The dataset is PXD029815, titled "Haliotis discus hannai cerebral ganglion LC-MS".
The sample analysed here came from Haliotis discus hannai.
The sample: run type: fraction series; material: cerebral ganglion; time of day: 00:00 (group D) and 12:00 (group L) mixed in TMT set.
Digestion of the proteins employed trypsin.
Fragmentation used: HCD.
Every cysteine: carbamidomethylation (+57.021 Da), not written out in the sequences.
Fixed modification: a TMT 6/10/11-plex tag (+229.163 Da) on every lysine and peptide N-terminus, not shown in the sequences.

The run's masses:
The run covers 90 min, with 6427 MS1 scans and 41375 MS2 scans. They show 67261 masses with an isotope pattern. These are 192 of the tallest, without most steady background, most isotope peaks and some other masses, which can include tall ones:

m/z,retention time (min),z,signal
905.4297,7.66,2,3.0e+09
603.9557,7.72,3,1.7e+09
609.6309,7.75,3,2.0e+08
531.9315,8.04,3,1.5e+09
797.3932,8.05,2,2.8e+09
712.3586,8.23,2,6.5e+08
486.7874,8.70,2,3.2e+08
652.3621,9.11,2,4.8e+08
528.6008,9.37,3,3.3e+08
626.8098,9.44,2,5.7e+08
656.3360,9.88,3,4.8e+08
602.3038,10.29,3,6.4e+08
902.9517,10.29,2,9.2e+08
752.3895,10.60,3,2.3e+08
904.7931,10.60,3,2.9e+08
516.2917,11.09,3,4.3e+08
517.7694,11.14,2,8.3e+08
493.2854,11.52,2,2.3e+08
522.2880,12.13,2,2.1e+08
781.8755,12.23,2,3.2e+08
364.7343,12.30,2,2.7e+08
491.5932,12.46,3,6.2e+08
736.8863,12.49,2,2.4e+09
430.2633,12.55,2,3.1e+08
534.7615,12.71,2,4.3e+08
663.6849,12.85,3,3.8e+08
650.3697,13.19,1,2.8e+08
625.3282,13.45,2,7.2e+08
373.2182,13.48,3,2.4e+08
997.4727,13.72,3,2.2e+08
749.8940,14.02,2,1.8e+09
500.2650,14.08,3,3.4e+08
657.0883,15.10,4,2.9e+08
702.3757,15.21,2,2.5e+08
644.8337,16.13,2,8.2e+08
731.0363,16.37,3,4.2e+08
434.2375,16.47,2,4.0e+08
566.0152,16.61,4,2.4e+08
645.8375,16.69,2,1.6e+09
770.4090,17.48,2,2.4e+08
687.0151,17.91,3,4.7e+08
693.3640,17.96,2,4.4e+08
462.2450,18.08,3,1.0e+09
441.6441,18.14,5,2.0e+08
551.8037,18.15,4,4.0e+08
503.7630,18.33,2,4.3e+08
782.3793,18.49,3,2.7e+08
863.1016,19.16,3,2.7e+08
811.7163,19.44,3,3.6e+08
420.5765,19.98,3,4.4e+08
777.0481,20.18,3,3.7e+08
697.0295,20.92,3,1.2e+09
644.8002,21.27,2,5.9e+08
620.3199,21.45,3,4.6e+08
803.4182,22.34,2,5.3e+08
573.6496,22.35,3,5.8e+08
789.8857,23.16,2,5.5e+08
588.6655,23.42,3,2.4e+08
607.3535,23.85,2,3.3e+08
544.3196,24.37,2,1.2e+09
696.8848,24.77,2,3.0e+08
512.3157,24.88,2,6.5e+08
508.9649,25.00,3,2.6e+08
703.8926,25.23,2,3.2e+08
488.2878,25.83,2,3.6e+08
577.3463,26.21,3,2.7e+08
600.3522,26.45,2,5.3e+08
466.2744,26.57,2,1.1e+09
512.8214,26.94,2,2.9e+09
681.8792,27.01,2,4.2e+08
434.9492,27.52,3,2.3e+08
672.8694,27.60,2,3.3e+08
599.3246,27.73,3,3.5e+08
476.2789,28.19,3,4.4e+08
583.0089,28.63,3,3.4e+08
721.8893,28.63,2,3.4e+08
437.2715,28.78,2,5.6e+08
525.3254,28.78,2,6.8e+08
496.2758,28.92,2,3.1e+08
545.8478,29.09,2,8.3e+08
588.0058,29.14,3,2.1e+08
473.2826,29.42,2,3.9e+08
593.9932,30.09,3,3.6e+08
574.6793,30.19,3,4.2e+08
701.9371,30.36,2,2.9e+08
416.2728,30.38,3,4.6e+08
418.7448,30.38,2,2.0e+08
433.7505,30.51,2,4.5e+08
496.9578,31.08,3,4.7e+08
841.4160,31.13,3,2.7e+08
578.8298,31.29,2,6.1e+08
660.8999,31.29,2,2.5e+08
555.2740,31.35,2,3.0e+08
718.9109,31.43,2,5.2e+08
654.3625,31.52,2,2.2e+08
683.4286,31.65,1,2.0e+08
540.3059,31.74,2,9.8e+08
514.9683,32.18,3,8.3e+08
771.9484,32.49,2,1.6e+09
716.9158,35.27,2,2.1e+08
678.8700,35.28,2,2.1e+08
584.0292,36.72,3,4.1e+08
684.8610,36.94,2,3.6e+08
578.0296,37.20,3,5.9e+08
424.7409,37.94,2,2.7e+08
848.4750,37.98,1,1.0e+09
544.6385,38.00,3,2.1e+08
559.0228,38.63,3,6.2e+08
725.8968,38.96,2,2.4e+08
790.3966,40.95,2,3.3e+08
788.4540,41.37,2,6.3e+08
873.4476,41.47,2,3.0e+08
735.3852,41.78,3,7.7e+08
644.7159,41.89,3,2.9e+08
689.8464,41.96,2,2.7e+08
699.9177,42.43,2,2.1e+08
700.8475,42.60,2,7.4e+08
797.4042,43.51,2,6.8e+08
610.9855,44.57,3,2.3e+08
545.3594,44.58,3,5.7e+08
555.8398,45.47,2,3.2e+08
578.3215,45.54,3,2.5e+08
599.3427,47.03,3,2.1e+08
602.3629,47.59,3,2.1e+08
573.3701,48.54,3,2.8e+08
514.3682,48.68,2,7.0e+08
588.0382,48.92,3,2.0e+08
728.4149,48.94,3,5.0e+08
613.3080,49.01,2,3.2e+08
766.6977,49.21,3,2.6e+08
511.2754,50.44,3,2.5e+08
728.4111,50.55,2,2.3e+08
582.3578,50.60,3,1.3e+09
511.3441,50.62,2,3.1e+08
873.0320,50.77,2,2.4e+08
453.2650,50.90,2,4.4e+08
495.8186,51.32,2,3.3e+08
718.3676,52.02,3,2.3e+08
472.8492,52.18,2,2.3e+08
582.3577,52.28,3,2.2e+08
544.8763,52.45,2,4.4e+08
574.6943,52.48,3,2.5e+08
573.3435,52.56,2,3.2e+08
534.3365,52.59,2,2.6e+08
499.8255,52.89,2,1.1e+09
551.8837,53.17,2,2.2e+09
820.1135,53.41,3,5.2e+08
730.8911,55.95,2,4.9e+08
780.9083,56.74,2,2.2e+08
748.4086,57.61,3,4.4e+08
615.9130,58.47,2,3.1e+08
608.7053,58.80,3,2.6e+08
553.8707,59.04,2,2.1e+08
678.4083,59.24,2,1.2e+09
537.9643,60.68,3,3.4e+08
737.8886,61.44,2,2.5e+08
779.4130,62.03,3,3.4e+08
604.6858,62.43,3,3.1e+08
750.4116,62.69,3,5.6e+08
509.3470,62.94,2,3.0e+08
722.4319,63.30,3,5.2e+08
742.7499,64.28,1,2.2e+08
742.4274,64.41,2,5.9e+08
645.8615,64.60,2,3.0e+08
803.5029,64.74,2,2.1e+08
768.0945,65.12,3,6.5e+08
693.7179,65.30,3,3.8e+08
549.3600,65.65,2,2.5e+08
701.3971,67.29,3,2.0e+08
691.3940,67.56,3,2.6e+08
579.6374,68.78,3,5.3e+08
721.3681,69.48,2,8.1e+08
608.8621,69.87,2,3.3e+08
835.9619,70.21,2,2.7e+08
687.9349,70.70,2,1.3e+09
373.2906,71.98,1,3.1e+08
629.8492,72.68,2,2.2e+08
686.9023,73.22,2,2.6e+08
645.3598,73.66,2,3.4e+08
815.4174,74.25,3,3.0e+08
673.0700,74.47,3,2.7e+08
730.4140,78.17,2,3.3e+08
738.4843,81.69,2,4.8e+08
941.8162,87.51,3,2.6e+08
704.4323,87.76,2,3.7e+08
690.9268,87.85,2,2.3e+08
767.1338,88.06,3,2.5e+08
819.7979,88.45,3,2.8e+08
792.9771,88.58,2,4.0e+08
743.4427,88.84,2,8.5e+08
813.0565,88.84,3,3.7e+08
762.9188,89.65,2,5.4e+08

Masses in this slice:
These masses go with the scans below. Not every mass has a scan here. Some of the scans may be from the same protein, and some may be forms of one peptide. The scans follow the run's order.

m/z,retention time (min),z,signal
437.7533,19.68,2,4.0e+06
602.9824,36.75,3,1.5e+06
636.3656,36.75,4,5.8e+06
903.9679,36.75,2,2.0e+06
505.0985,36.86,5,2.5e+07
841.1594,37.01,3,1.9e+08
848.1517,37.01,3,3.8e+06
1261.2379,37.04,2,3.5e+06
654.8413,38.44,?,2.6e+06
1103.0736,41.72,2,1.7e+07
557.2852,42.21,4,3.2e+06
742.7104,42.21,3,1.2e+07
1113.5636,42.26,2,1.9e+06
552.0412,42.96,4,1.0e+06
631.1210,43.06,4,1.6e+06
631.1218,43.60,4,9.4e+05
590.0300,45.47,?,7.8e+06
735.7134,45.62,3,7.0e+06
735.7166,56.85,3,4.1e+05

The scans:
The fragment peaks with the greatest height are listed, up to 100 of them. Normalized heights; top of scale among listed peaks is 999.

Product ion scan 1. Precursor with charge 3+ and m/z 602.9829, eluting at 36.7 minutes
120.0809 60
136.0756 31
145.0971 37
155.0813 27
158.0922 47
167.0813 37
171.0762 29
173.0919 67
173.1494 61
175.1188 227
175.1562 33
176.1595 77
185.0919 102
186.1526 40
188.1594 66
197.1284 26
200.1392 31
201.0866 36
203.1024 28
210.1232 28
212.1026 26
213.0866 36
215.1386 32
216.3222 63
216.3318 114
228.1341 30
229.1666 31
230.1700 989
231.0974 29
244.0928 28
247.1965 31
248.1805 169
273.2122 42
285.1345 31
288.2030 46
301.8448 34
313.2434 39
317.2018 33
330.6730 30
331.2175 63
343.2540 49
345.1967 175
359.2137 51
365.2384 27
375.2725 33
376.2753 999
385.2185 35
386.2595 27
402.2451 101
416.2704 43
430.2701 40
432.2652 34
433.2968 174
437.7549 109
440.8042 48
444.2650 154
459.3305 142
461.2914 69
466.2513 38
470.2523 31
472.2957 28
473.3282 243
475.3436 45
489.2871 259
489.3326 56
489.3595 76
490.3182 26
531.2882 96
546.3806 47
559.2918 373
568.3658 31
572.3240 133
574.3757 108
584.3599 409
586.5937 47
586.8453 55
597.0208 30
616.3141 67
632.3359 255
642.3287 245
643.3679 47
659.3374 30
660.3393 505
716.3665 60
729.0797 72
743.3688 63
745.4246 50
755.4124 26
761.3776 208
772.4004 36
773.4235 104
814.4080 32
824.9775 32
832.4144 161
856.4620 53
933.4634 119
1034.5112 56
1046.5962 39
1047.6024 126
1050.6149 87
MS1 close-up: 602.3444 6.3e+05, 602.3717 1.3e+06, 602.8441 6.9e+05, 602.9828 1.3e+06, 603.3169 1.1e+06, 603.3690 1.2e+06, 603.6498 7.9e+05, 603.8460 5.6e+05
Best match: DVN[+0.9840]TLTTAETENLR [99%]
Marked peaks: 175.1188: y1, 288.2030: y2, 402.2451: y3, 531.2882: y4, 632.3359: y5, 761.3776: y6, 832.4144: y7, 933.4634: y8, 1034.5112: y9, 345.1967: b1, 444.2650: b2, 559.2918: b3, 660.3393: b4, 773.4235: b5, 158.0922: y1-NH3, 385.2185: y3-NH3, 743.3688: y6-H2O, 814.4080: y7-H2O, 616.3141: y11-NH3(2+), 642.3287: b4-H2O, 755.4124: b5-H2O, 856.4620: b6-H2O, 317.2018: a1, 416.2704: a2, 745.4246: a5, 230.1700: tag ion

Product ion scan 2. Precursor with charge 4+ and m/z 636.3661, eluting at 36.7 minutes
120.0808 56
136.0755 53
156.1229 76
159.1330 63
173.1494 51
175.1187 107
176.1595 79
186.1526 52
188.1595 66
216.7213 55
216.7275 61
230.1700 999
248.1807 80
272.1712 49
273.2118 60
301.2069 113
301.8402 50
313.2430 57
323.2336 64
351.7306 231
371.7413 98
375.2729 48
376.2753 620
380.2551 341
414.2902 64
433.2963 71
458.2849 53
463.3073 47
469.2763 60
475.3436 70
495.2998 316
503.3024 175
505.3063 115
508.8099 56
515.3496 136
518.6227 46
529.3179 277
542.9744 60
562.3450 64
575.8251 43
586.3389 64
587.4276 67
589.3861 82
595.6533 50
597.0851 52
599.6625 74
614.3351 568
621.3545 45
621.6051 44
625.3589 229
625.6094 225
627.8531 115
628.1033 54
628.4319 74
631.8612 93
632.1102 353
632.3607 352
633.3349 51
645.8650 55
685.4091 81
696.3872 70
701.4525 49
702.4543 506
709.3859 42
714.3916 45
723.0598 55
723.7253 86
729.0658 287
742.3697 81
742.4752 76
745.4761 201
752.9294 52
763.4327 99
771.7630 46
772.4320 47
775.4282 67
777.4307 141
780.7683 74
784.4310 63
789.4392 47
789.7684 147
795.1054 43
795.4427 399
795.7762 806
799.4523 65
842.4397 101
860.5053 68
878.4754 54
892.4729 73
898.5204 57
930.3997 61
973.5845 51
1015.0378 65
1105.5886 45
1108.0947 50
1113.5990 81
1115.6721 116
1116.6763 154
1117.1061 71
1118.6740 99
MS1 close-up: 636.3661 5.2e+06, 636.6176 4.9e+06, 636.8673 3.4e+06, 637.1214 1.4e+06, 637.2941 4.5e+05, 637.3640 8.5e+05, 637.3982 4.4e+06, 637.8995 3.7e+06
Best match: none found

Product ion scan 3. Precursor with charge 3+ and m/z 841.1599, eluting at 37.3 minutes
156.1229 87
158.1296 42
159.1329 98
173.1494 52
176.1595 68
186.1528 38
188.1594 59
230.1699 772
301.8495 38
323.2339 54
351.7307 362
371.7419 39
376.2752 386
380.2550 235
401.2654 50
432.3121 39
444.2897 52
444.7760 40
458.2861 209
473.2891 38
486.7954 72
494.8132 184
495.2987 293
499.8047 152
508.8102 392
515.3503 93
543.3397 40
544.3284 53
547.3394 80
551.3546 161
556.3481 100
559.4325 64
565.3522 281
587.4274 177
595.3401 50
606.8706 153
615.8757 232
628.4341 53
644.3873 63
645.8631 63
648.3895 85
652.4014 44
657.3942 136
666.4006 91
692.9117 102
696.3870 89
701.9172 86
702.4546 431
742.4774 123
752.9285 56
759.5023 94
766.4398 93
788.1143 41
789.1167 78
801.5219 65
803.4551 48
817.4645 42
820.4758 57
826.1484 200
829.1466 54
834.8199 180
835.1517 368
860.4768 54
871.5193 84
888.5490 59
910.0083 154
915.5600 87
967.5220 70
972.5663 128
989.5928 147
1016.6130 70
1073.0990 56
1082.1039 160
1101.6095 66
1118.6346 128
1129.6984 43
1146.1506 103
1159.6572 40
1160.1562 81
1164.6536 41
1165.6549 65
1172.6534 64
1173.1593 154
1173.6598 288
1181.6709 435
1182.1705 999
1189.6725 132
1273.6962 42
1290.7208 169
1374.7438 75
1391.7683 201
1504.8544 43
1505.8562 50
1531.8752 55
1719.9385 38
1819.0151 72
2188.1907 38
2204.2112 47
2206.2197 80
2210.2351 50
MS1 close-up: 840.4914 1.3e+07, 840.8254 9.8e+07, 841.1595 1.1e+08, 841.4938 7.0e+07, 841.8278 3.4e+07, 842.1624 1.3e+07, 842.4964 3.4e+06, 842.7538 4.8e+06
Best match: KDVNTLTTAETENLRK isolated at M+1 [99%]
Marked peaks: 376.2752: y1, 323.2339: y3(2+), 759.5023: y4, 380.2550: y4(2+), 888.5490: y5, 444.7760: y5(2+), 989.5928: y6, 495.2987: y6(2+), 1118.6346: y7, 1189.6725: y8, 595.3401: y8(2+), 1290.7208: y9, 645.8631: y9(2+), 1391.7683: y10, 696.3870: y10(2+), 1504.8544: y11, 752.9285: y11(2+), 803.4551: y12(2+), 1719.9385: y13, 860.4768: y13(2+), 1819.0151: y14, 910.0083: y14(2+), 967.5220: y15(2+), 587.4274: b1, 702.4546: b2, 351.7307: b2(2+), 801.5219: b3, 401.2654: b3(2+), 915.5600: b4, 458.2861: b4(2+), 1016.6130: b5, 508.8102: b5(2+), 1129.6984: b6, 565.3522: b6(2+), 615.8757: b7(2+), 666.4006: b8(2+), 701.9172: b9(2+), 1531.8752: b10, 766.4398: b10(2+), 1073.0990: b15(2+), 515.3503: y2-NH3, 628.4341: y3-NH3, 742.4774: y4-NH3, 371.7419: y4-NH3(2+), 871.5193: y5-NH3, 972.5663: y6-NH3, 1101.6095: y7-NH3, 1172.6534: y8-NH3, 1273.6962: y9-NH3, 1374.7438: y10-NH3, 499.8047: b5-H2O(2+), 556.3481: b6-H2O(2+), 606.8706: b7-H2O(2+), 657.3942: b8-H2O(2+), 692.9117: b9-H2O(2+), 559.4325: a1, 834.8199: p-H2O(3+), 835.1517: p-NH3(3+), 230.1699: tag ion, 1173.6598: y8-NH3 M+1, 1505.8562: y11 M+1

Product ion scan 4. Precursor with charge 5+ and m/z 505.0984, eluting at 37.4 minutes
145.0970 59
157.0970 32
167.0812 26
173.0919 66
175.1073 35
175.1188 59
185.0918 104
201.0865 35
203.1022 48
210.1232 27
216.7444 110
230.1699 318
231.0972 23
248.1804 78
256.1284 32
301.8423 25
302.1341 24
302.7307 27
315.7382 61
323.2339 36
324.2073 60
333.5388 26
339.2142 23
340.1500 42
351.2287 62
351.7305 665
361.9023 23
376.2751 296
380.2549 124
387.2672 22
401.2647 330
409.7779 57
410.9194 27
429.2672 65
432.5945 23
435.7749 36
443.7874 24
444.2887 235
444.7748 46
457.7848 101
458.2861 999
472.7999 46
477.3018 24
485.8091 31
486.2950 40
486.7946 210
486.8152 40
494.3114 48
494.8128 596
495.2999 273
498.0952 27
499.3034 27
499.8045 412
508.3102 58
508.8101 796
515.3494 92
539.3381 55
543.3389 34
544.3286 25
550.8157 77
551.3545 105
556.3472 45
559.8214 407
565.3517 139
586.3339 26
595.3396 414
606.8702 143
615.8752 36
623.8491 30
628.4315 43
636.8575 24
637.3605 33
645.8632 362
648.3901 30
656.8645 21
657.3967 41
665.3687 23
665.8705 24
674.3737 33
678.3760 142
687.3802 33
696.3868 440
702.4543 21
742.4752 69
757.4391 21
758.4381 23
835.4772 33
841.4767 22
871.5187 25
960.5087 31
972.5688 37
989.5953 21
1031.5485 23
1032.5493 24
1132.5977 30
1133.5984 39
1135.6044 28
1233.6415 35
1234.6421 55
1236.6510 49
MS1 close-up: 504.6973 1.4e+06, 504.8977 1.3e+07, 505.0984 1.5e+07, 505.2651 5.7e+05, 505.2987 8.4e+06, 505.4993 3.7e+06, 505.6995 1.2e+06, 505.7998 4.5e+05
Best match: KDVNTLTTAETENLRK isolated at M+1 [99%]
Marked peaks: 376.2751: y1, 323.2339: y3(2+), 380.2549: y4(2+), 444.7748: y5(2+), 989.5953: y6, 495.2999: y6(2+), 559.8214: y7(2+), 595.3396: y8(2+), 645.8632: y9(2+), 696.3868: y10(2+), 702.4543: b2, 351.7305: b2(2+), 401.2647: b3(2+), 458.2861: b4(2+), 508.8101: b5(2+), 565.3517: b6(2+), 615.8752: b7(2+), 515.3494: y2-NH3, 628.4315: y3-NH3, 742.4752: y4-NH3, 871.5187: y5-NH3, 435.7749: y5-H2O(2+), 972.5688: y6-NH3, 486.2950: y6-H2O(2+), 550.8157: y7-H2O(2+), 586.3339: y8-H2O(2+), 636.8575: y9-H2O(2+), 687.3802: y10-H2O(2+), 499.8045: b5-H2O(2+), 556.3472: b6-H2O(2+), 606.8702: b7-H2O(2+), 657.3967: b8-H2O(2+), 757.4391: b10-H2O(2+), 145.0970: TA-CO internal, 173.0919: TA internal, 175.1073: TT-CO internal, 185.0918: TT-H2O internal, 201.0865: AE internal, 203.1022: TT internal, 231.0972: ET internal, 302.1341: TAE internal, 230.1699: tag ion, 486.7946: y6-H2O(2+) M+1, 637.3605: y9-H2O(2+) M+1

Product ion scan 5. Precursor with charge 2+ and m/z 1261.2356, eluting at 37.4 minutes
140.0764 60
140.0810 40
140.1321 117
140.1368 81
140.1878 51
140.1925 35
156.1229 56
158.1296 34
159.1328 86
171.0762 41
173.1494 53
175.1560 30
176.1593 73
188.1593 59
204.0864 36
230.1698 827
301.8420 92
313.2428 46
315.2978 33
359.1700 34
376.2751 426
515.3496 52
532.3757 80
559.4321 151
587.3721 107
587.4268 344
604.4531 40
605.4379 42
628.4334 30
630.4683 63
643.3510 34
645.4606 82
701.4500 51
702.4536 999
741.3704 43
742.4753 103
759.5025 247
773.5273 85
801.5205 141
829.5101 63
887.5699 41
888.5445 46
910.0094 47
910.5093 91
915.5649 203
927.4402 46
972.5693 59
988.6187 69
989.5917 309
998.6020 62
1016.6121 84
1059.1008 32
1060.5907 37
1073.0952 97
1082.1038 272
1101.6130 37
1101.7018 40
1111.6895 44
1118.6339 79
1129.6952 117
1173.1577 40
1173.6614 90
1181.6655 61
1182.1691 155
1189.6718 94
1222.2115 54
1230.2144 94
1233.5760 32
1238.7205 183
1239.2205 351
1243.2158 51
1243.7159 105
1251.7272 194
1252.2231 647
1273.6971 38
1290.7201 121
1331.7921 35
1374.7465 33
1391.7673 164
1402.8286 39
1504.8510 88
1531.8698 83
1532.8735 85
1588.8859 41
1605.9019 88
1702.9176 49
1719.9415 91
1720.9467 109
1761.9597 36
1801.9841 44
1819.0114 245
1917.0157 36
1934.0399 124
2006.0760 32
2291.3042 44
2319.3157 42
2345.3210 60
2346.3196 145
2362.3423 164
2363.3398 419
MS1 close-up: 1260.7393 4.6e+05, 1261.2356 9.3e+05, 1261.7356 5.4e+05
Best match: KDVNTLTTAETENLRK isolated at M+1 [99%]
Marked peaks: 376.2751: y1, 532.3757: y2, 645.4606: y3, 759.5025: y4, 888.5445: y5, 989.5917: y6, 1118.6339: y7, 1189.6718: y8, 1290.7201: y9, 1391.7673: y10, 1504.8510: y11, 1605.9019: y12, 1719.9415: y13, 1819.0114: y14, 910.0094: y14(2+), 1934.0399: y15, 587.4268: b1, 702.4536: b2, 801.5205: b3, 915.5649: b4, 1016.6121: b5, 1129.6952: b6, 1331.7921: b8, 1402.8286: b9, 1531.8698: b10, 1761.9597: b12, 1073.0952: b15(2+), 515.3496: y2-NH3, 628.4334: y3-NH3, 742.4753: y4-NH3, 972.5693: y6-NH3, 1101.6130: y7-NH3, 1273.6971: y9-NH3, 1374.7465: y10-NH3, 1702.9176: y13-NH3, 1801.9841: y14-NH3, 1917.0157: y15-NH3, 998.6020: b5-H2O, 1111.6895: b6-H2O, 559.4321: a1, 773.5273: a3, 887.5699: a4, 988.6187: a5, 1101.7018: a6, 1251.7272: p-H2O(2+), 1252.2231: p-NH3(2+), 230.1698: tag ion, 910.5093: y14(2+) M+1, 1532.8735: b10 M+1, 1720.9467: y13 M+1

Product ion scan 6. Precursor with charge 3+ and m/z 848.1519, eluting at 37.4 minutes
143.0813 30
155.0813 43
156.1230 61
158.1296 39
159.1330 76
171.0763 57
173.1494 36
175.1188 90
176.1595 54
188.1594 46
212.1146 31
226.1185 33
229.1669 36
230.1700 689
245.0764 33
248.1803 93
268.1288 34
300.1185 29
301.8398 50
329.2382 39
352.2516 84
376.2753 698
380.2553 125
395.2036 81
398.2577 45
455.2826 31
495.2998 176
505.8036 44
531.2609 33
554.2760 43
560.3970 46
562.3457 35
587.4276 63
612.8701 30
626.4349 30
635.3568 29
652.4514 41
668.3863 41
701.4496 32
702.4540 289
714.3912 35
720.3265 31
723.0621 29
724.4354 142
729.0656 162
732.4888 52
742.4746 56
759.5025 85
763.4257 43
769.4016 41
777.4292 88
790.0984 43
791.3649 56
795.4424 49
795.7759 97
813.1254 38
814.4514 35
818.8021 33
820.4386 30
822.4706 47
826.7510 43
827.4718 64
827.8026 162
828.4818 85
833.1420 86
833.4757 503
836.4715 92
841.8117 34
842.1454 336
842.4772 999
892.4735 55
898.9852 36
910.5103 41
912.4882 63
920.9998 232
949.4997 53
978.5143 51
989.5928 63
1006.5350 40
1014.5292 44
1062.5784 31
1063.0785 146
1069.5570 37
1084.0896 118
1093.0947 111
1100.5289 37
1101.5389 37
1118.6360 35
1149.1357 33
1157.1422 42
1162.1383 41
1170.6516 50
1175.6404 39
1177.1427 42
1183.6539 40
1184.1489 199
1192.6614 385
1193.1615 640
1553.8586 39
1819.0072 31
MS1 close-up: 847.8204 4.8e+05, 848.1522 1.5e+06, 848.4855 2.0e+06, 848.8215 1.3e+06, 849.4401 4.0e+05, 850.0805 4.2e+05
Best match: KDVNTLTTAETENLRK and a sodium ion in place of a proton (+21.982 Da), position not fixed by the fragments [40%]
Marked peaks: 376.2753: y1, 759.5025: y4, 380.2553: y4(2+), 989.5928: y6, 495.2998: y6(2+), 1118.6360: y7, 1819.0072: y14, 978.5143: y15(2+), 587.4276: b1, 724.4354: b2, 1553.8586: b10, 777.4292: b10(2+), 892.4735: b12(2+), 949.4997: b13(2+), 1084.0896: b15(2+), 742.4746: y4-NH3, 668.3863: b8-H2O(2+), 842.1454: p-H2O(3+), 842.4772: p-NH3(3+), 230.1700: tag ion

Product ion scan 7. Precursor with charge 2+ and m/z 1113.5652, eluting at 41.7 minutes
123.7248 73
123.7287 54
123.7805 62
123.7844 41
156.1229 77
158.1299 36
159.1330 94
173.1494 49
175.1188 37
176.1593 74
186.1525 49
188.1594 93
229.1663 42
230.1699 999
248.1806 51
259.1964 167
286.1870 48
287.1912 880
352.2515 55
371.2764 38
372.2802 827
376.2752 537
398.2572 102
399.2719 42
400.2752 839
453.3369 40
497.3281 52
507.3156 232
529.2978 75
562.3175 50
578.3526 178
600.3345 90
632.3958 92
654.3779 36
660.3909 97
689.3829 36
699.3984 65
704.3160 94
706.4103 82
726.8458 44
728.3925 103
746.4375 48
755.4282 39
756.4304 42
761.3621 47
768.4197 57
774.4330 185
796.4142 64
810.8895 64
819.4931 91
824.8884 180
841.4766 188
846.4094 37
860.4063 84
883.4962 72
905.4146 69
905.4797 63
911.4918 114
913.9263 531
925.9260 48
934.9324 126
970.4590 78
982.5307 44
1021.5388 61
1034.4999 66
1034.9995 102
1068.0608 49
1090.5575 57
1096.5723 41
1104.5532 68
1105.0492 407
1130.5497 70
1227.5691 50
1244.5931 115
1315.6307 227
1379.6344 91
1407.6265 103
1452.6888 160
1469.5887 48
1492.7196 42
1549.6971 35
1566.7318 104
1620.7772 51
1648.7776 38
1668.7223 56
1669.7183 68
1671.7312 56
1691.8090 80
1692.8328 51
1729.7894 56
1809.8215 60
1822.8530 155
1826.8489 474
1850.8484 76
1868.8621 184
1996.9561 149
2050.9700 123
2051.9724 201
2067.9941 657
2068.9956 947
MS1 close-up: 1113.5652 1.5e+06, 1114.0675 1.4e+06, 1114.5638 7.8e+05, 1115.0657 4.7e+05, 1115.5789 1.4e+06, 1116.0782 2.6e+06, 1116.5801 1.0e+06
Best match: GLPYNHANCEIQAMK, carrying a sodium ion in place of a proton (+21.982 Da) at an undetermined site [90%]
Marked peaks: 376.2752: y1, 507.3156: y2, 578.3526: y3, 706.4103: y4, 819.4931: y5, 1130.5497: y7, 1244.5931: y8, 1315.6307: y9, 1452.6888: y10, 726.8458: y10(2+), 1566.7318: y11, 1729.7894: y12, 1826.8489: y13, 913.9263: y13(2+), 287.1912: b1, 400.2752: b2, 497.3281: b3, 660.3909: b4, 774.4330: b5, 911.4918: b6, 982.5307: b7, 1096.5723: b8, 1407.6265: b10, 704.3160: b10(2+), 1648.7776: b12, 824.8884: b12(2+), 860.4063: b13(2+), 1850.8484: b14, 925.9260: b14(2+), 689.3829: y4-NH3, 1227.5691: y8-NH3, 1549.6971: y11-NH3, 1809.8215: y13-NH3, 905.4146: y13-NH3(2+), 756.4304: b5-H2O, 259.1964: a1, 372.2802: a2, 632.3958: a4, 746.4375: a5, 883.4962: a6, 1379.6344: a10, 1620.7772: a12, 1822.8530: a14, 1104.5532: p-H2O(2+), 1105.0492: p-NH3(2+), 230.1699: tag ion

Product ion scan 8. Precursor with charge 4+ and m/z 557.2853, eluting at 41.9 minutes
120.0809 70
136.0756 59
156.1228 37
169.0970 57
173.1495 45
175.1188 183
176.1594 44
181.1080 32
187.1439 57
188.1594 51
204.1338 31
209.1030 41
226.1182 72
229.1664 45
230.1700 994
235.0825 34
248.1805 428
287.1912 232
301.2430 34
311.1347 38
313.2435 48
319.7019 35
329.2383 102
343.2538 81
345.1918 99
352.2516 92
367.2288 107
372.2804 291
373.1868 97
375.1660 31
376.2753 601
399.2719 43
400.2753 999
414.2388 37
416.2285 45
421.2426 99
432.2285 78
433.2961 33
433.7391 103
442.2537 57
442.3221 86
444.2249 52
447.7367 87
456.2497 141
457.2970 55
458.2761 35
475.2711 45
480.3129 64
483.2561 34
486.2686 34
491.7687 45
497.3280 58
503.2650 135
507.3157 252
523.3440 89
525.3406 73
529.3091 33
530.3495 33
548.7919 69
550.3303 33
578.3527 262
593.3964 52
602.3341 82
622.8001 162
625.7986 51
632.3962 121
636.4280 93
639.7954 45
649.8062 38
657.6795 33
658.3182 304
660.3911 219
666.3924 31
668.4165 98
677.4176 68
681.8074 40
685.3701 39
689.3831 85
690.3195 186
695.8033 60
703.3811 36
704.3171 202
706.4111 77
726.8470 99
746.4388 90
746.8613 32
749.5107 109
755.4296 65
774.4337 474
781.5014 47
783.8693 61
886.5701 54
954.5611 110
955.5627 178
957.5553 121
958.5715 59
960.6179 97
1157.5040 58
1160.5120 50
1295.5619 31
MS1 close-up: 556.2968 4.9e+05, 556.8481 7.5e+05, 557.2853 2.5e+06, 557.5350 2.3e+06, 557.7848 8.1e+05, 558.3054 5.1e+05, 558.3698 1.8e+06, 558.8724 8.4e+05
Same neutral mass as scan 7, at another charge and at about the same time. The peaks in common include scan 7's b4, b5, b10(2+), y1, y2, y3, y4 and y10(2+).
Best match: GLPYNHANCEIQAMK with a sodium ion in place of a proton (+21.982 Da) (unlocalised) [90%]
Marked peaks: 376.2753: y1, 507.3157: y2, 578.3527: y3, 706.4111: y4, 622.8001: y8(2+), 658.3182: y9(2+), 726.8470: y10(2+), 783.8693: y11(2+), 287.1912: b1, 400.2753: b2, 497.3280: b3, 660.3911: b4, 774.4337: b5, 456.2497: b6(2+), 491.7687: b7(2+), 548.7919: b8(2+), 704.3171: b10(2+), 689.3831: y4-NH3, 345.1918: y4-NH3(2+), 649.8062: y9-NH3(2+), 447.7367: b6-NH3(2+), 483.2561: b7-NH3(2+), 695.8033: b10-NH3(2+), 372.2804: a2, 632.3962: a4, 746.4388: a5, 181.1080: HA-CO internal, 209.1030: HA internal, 375.1660: PYN internal, 444.2249: IQAM internal, 136.0756: imm(Y), 230.1700: tag ion

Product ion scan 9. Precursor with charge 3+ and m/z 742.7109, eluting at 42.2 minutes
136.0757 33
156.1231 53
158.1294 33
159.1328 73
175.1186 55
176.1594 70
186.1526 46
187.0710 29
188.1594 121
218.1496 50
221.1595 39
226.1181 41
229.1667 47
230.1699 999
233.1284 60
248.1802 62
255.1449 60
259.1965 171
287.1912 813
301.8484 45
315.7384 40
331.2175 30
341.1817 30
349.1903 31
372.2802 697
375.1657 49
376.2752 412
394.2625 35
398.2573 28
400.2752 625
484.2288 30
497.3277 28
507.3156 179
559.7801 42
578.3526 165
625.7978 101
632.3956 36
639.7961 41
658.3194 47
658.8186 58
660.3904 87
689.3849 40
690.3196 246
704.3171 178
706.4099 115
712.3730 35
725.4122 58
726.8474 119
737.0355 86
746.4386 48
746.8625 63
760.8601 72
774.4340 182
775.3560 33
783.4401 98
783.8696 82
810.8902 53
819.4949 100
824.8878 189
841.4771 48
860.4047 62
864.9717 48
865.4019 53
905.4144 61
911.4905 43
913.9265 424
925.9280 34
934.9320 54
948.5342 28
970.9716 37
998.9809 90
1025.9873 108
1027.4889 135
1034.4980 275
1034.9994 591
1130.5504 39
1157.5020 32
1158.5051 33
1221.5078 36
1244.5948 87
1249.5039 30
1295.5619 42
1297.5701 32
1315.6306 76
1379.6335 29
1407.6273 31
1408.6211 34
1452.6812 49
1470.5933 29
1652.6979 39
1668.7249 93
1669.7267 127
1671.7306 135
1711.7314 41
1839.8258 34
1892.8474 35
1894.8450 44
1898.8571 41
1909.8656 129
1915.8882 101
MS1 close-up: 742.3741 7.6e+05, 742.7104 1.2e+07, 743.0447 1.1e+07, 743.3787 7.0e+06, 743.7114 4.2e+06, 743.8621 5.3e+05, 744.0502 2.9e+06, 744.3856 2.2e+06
The same neutral mass and time as scan 7, whose y4, y5, y7, y8, y9, y10, y10(2+) and y13(2+) recur. So this is probably the same peptide, although on its own this scan gives no match.
Best match: unknown

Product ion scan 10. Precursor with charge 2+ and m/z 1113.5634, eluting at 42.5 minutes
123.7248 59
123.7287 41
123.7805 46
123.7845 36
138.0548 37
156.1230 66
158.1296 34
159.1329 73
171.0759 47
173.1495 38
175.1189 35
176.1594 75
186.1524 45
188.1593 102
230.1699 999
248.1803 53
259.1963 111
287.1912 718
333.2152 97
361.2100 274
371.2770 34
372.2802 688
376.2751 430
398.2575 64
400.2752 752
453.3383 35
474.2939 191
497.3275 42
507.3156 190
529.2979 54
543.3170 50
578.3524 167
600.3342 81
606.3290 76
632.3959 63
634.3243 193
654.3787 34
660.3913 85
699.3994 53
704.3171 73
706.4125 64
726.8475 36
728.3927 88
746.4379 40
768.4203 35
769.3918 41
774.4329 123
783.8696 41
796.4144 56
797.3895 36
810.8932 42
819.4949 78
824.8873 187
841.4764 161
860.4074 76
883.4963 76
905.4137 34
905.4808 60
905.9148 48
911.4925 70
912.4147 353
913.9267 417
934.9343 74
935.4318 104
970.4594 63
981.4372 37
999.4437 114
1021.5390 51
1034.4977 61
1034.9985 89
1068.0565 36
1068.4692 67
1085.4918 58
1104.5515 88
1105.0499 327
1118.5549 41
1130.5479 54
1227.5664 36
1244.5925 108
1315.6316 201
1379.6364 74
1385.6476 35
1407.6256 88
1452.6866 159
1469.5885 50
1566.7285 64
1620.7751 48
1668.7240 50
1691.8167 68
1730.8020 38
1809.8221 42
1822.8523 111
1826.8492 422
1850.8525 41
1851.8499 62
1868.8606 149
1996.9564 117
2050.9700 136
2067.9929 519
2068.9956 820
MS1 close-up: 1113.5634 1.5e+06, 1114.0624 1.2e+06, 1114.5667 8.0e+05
Same neutral mass as scan 8, in a different charge state. The peaks in common include that scan's b5, b10(2+), y1, y2, y3, y4, y10(2+) and y11(2+).
Best match: GLPYNHANCEIQAMK with a sodium ion in place of a proton (+21.982 Da); the site is not settled [90%]
Marked peaks: 376.2751: y1, 507.3156: y2, 578.3524: y3, 706.4125: y4, 819.4949: y5, 1130.5479: y7, 1244.5925: y8, 1315.6316: y9, 1452.6866: y10, 726.8475: y10(2+), 1566.7285: y11, 783.8696: y11(2+), 1826.8492: y13, 913.9267: y13(2+), 287.1912: b1, 400.2752: b2, 497.3275: b3, 660.3913: b4, 774.4329: b5, 911.4925: b6, 1407.6256: b10, 704.3171: b10(2+), 824.8873: b12(2+), 860.4074: b13(2+), 1850.8525: b14, 1227.5664: y8-NH3, 1809.8221: y13-NH3, 905.4137: y13-NH3(2+), 259.1963: a1, 372.2802: a2, 632.3959: a4, 746.4379: a5, 883.4963: a6, 1379.6364: a10, 1822.8523: a14, 1104.5515: p-H2O(2+), 1105.0499: p-NH3(2+), 230.1699: tag ion, 905.9148: y13-NH3(2+) M+1, 1851.8499: b14 M+1

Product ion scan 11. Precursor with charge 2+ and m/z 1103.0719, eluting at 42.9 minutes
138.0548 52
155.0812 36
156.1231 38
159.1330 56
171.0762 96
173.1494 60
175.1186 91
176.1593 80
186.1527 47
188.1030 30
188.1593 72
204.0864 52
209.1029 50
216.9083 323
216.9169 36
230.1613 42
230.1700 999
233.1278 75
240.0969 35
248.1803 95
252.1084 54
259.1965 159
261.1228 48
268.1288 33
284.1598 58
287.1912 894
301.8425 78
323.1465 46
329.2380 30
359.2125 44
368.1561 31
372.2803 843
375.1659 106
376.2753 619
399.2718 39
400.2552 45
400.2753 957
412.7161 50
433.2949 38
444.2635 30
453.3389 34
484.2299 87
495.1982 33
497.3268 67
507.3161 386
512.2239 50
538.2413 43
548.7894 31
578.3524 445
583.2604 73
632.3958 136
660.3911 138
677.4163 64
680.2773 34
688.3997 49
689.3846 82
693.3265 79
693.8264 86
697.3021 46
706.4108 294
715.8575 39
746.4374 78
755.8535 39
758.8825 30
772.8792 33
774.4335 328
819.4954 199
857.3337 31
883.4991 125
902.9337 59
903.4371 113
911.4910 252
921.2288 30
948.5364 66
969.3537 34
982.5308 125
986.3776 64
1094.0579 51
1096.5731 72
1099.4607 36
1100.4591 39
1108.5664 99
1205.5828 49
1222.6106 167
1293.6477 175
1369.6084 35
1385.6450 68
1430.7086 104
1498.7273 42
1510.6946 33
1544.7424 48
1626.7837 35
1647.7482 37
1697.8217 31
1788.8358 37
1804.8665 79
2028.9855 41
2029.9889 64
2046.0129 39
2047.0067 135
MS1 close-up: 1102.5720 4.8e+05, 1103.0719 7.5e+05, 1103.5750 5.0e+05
Best match: GLPYNHANCEIQAMK isolated at M+1 [99%]
Marked peaks: 376.2753: y1, 507.3161: y2, 578.3524: y3, 706.4108: y4, 819.4954: y5, 948.5364: y6, 1108.5664: y7, 1222.6106: y8, 1293.6477: y9, 1430.7086: y10, 715.8575: y10(2+), 1544.7424: y11, 772.8792: y11(2+), 1804.8665: y13, 902.9337: y13(2+), 287.1912: b1, 400.2753: b2, 497.3268: b3, 660.3911: b4, 774.4335: b5, 911.4910: b6, 982.5308: b7, 1096.5731: b8, 548.7894: b8(2+), 1385.6450: b10, 693.3265: b10(2+), 1498.7273: b11, 1626.7837: b12, 1697.8217: b13, 688.3997: y4-H2O, 689.3846: y4-NH3, 1205.5828: y8-NH3, 259.1965: a1, 372.2803: a2, 632.3958: a4, 746.4374: a5, 883.4991: a6, 1094.0579: p-NH3(2+), 209.1029: HA internal, 233.1278: PY-CO internal, 252.1084: NH internal, 261.1228: PY internal, 323.1465: NHA internal, 375.1659: PYN internal, 512.2239: PYNH internal, 583.2604: PYNHA internal, 697.3021: PYNHAN internal, 230.1700: tag ion, 693.8264: b10(2+) M+1, 903.4371: y13(2+) M+1

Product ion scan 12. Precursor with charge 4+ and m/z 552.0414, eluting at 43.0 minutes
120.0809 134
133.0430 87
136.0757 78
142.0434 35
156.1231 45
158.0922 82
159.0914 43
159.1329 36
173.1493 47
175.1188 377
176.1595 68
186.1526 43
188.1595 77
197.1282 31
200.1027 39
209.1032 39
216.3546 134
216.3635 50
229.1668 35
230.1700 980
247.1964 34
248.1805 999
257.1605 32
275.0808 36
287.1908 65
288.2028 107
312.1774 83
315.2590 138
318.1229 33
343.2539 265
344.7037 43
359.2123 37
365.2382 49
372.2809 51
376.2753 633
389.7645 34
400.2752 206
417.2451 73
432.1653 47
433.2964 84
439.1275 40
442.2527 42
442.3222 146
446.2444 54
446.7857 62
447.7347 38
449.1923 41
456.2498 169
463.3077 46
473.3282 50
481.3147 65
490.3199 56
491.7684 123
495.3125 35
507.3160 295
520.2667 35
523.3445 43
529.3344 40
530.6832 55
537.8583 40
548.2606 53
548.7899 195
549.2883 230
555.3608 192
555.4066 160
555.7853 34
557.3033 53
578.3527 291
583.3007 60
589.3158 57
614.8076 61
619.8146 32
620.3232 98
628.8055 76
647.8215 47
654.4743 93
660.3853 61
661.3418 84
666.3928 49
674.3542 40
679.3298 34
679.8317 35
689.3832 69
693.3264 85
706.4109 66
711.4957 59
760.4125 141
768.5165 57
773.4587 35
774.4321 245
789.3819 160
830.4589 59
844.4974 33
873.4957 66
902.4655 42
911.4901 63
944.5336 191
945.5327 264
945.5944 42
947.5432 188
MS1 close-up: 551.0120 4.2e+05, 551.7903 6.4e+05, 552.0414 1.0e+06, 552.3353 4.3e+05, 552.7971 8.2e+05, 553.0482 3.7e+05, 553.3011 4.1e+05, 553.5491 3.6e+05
Best match: GLPYNHANCEIQAMK isolated at M+1 [99%]
Marked peaks: 376.2753: y1, 507.3160: y2, 578.3527: y3, 706.4109: y4, 287.1908: b1, 400.2752: b2, 660.3853: b4, 774.4321: b5, 911.4901: b6, 456.2498: b6(2+), 491.7684: b7(2+), 548.7899: b8(2+), 628.8055: b9(2+), 693.3264: b10(2+), 689.3832: y4-NH3, 447.7347: b6-NH3(2+), 372.2809: a2, 133.0430: imm(C(cam)), 136.0757: imm(Y), 230.1700: tag ion, 549.2883: b8(2+) M+1

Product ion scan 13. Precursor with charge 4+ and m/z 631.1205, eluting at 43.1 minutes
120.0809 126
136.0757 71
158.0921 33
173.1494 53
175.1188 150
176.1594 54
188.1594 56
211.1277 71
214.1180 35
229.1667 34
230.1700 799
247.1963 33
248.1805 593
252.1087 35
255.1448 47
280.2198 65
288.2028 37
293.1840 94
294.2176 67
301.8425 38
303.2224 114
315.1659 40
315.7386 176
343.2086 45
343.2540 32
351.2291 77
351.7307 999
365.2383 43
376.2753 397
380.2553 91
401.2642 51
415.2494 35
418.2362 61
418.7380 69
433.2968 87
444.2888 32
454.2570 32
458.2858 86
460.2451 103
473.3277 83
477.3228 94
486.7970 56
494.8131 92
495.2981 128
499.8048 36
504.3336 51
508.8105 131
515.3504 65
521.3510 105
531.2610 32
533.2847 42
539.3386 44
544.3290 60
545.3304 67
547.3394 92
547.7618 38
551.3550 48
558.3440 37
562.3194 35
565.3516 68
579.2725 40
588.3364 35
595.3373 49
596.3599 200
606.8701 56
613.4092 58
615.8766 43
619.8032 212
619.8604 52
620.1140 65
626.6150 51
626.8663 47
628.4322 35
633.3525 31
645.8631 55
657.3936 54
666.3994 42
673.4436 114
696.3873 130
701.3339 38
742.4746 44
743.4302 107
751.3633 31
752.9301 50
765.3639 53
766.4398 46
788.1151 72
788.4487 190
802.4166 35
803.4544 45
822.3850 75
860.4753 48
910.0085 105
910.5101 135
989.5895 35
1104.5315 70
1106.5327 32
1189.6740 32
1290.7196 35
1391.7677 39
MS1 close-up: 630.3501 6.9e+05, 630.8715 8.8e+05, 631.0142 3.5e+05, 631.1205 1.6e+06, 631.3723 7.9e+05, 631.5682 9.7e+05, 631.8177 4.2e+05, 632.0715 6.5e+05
Best match: KDVNTLTTAETENLRK isolated at M+1 [99%]
Marked peaks: 376.2753: y1, 380.2553: y4(2+), 989.5895: y6, 495.2981: y6(2+), 1189.6740: y8, 595.3373: y8(2+), 1290.7196: y9, 645.8631: y9(2+), 1391.7677: y10, 696.3873: y10(2+), 752.9301: y11(2+), 803.4544: y12(2+), 860.4753: y13(2+), 910.0085: y14(2+), 294.2176: b1(2+), 351.7307: b2(2+), 401.2642: b3(2+), 458.2858: b4(2+), 508.8105: b5(2+), 565.3516: b6(2+), 615.8766: b7(2+), 666.3994: b8(2+), 766.4398: b10(2+), 515.3504: y2-NH3, 628.4322: y3-NH3, 742.4746: y4-NH3, 499.8048: b5-H2O(2+), 606.8701: b7-H2O(2+), 657.3936: b8-H2O(2+), 626.6150: p-NH3(4+), 315.1659: VNT internal, 230.1700: tag ion, 626.8663: p-NH3(4+) M+1, 910.5101: y14(2+) M+1

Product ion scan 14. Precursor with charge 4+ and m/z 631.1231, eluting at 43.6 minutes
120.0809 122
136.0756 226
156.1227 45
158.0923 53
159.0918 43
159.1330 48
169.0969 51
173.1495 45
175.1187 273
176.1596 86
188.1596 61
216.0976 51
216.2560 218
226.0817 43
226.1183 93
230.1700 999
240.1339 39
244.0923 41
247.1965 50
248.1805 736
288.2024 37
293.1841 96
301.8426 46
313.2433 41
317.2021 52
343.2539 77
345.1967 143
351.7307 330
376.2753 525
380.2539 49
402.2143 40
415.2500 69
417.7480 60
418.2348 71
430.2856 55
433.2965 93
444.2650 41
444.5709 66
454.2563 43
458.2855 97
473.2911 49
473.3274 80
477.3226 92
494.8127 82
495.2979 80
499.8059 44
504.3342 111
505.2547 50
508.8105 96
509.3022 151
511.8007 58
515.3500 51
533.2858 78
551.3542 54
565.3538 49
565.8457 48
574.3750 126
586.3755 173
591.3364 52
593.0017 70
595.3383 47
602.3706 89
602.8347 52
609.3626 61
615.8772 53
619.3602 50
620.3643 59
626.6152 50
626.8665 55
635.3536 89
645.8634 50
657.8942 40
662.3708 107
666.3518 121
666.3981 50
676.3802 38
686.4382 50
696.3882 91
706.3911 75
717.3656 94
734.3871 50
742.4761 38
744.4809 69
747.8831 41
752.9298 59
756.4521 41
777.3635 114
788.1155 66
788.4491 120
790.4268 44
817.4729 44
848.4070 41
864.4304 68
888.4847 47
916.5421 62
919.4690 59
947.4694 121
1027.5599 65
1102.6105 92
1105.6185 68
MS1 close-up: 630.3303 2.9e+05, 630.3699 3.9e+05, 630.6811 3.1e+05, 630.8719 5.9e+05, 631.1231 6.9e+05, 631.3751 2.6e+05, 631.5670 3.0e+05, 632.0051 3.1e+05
Best match: KDVNTLTTAETENLRK isolated at M+1 [98%]
Marked peaks: 376.2753: y1, 380.2539: y4(2+), 495.2979: y6(2+), 595.3383: y8(2+), 645.8634: y9(2+), 696.3882: y10(2+), 752.9298: y11(2+), 351.7307: b2(2+), 458.2855: b4(2+), 508.8105: b5(2+), 565.3538: b6(2+), 615.8772: b7(2+), 666.3981: b8(2+), 515.3500: y2-NH3, 742.4761: y4-NH3, 499.8059: b5-H2O(2+), 626.6152: p-NH3(4+), 230.1700: tag ion, 626.8665: p-NH3(4+) M+1

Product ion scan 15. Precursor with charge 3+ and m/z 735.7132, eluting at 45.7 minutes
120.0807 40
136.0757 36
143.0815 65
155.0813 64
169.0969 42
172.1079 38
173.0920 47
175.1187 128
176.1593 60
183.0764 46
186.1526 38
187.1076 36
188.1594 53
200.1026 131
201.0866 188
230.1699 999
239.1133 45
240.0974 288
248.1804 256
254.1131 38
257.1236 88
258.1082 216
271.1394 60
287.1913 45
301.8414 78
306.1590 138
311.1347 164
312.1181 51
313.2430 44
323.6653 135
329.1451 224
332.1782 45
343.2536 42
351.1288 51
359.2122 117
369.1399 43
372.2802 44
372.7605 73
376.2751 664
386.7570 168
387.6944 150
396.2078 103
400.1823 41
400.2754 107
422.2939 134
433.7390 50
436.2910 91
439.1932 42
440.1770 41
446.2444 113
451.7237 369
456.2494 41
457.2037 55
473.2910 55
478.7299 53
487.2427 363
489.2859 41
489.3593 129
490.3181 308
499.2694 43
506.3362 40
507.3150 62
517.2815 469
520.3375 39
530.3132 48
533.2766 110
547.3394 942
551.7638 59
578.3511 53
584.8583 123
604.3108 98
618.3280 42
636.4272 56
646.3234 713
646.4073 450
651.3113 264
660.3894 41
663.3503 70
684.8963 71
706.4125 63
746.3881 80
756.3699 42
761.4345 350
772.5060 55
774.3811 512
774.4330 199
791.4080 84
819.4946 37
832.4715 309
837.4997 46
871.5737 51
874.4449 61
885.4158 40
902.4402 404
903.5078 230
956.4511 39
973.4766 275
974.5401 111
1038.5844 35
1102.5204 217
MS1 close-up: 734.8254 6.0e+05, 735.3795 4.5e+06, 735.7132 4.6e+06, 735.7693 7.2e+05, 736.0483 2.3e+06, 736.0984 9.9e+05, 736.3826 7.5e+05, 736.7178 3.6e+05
Relative to scan 8, the neutral mass is about 20.99 Da lighter. Shared peaks include scan 8's b2, b4, b5, b6(2+), y1, y2, y3 and y4.
Best match: GLPYNHAN[+0.9840]CEIQAMK [80%]; GLPYNHANCEIQAMK isolated at M+1 [5%]
The 1 Da shift has two readings: isotope or deamidation.
Marked peaks, taking the likeliest candidate: 376.2751: y1, 507.3150: y2, 578.3511: y3, 706.4125: y4, 819.4946: y5, 287.1913: b1, 400.2754: b2, 660.3894: b4, 774.4330: b5, 456.2494: b6(2+), 372.2802: a2, 136.0757: imm(Y), 230.1699: tag ion

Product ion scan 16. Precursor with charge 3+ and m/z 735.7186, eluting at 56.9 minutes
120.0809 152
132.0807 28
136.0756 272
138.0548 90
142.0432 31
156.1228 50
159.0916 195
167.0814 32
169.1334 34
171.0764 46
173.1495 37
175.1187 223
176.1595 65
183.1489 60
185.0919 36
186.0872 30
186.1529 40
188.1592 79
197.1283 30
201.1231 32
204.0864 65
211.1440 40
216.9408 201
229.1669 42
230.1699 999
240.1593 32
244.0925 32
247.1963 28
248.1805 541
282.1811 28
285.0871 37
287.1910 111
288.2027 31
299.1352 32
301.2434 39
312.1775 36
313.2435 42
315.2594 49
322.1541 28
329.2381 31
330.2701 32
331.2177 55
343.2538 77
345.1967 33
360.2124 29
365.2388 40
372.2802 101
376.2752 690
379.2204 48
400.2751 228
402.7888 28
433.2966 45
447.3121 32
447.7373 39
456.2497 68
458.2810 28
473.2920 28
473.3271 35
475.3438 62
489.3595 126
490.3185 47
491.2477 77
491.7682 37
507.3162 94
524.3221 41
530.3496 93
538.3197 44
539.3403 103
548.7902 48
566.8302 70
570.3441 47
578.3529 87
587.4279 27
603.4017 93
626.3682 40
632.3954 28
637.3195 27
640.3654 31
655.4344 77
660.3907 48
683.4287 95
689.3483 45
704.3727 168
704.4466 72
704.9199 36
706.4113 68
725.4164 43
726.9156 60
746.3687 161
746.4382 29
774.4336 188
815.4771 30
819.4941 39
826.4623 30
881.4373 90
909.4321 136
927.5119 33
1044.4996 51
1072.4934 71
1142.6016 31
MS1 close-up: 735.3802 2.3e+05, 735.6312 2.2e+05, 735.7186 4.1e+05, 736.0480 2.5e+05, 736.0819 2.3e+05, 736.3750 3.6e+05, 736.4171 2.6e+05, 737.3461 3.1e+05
Best match: GLPYNHANCEIQAMK isolated at M+1 [99%]
Marked peaks: 376.2752: y1, 507.3162: y2, 578.3529: y3, 706.4113: y4, 819.4941: y5, 287.1910: b1, 400.2751: b2, 660.3907: b4, 774.4336: b5, 456.2497: b6(2+), 491.7682: b7(2+), 548.7902: b8(2+), 345.1967: y4-NH3(2+), 447.7373: b6-NH3(2+), 372.2802: a2, 632.3954: a4, 746.4382: a5, 136.0756: imm(Y), 230.1699: tag ion

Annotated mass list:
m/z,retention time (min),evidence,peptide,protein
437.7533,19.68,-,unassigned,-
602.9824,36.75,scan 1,DVN[+0.9840]TLTTAETENLR,Hemocyanin type 1 (A0A7R6RYX0)
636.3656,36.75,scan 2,unassigned,-
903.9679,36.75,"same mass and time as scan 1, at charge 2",DVN[+0.9840]TLTTAETENLR,Hemocyanin type 1 (A0A7R6RYX0)
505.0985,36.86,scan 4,KDVNTLTTAETENLRK isolated at M+1,Hemocyanin type 1 (A0A7R6RYX0)
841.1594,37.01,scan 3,KDVNTLTTAETENLRK isolated at M+1,Hemocyanin type 1 (A0A7R6RYX0)
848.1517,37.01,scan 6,"KDVNTLTTAETENLRK, carrying a sodium ion in place of a proton (+21.982 Da) at an undetermined site (only a guess)","Hemocyanin type 1 (A0A7R6RYX0), if the peptide is right"
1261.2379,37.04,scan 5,KDVNTLTTAETENLRK isolated at M+1,Hemocyanin type 1 (A0A7R6RYX0)
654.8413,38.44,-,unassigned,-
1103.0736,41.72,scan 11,GLPYNHANCEIQAMK isolated at M+1,Hemocyanin type 1 (A0A7R6RYX0)
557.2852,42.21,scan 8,"GLPYNHANCEIQAMK plus a sodium ion in place of a proton (+21.982 Da), site not determined",Hemocyanin type 1 (A0A7R6RYX0)
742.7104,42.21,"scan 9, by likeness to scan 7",GLPYNHANCEIQAMK with a sodium ion in place of a proton (+21.982 Da); the site is not settled,Hemocyanin type 1 (A0A7R6RYX0)
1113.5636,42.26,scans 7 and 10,"GLPYNHANCEIQAMK, carrying a sodium ion in place of a proton (+21.982 Da) at an undetermined site",Hemocyanin type 1 (A0A7R6RYX0)
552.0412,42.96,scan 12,GLPYNHANCEIQAMK isolated at M+1,Hemocyanin type 1 (A0A7R6RYX0)
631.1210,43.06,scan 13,KDVNTLTTAETENLRK isolated at M+1,Hemocyanin type 1 (A0A7R6RYX0)
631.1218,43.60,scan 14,KDVNTLTTAETENLRK isolated at M+1,Hemocyanin type 1 (A0A7R6RYX0)
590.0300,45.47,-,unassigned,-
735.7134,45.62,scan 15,GLPYNHAN[+0.9840]CEIQAMK (uncertain),Hemocyanin type 1 (A0A7R6RYX0)
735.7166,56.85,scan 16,GLPYNHANCEIQAMK isolated at M+1,Hemocyanin type 1 (A0A7R6RYX0)

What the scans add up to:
- Scans 1, 3, 4, 5, 7, 8, 10, 11, 12, 13, 14, 15 and 16: 3 peptides of Hemocyanin type 1 (A0A7R6RYX0, Haliotis discus). These scans cover residues 2525-2540 and 2738-2752 of its 3420 residues. Scan 6 may belong here too.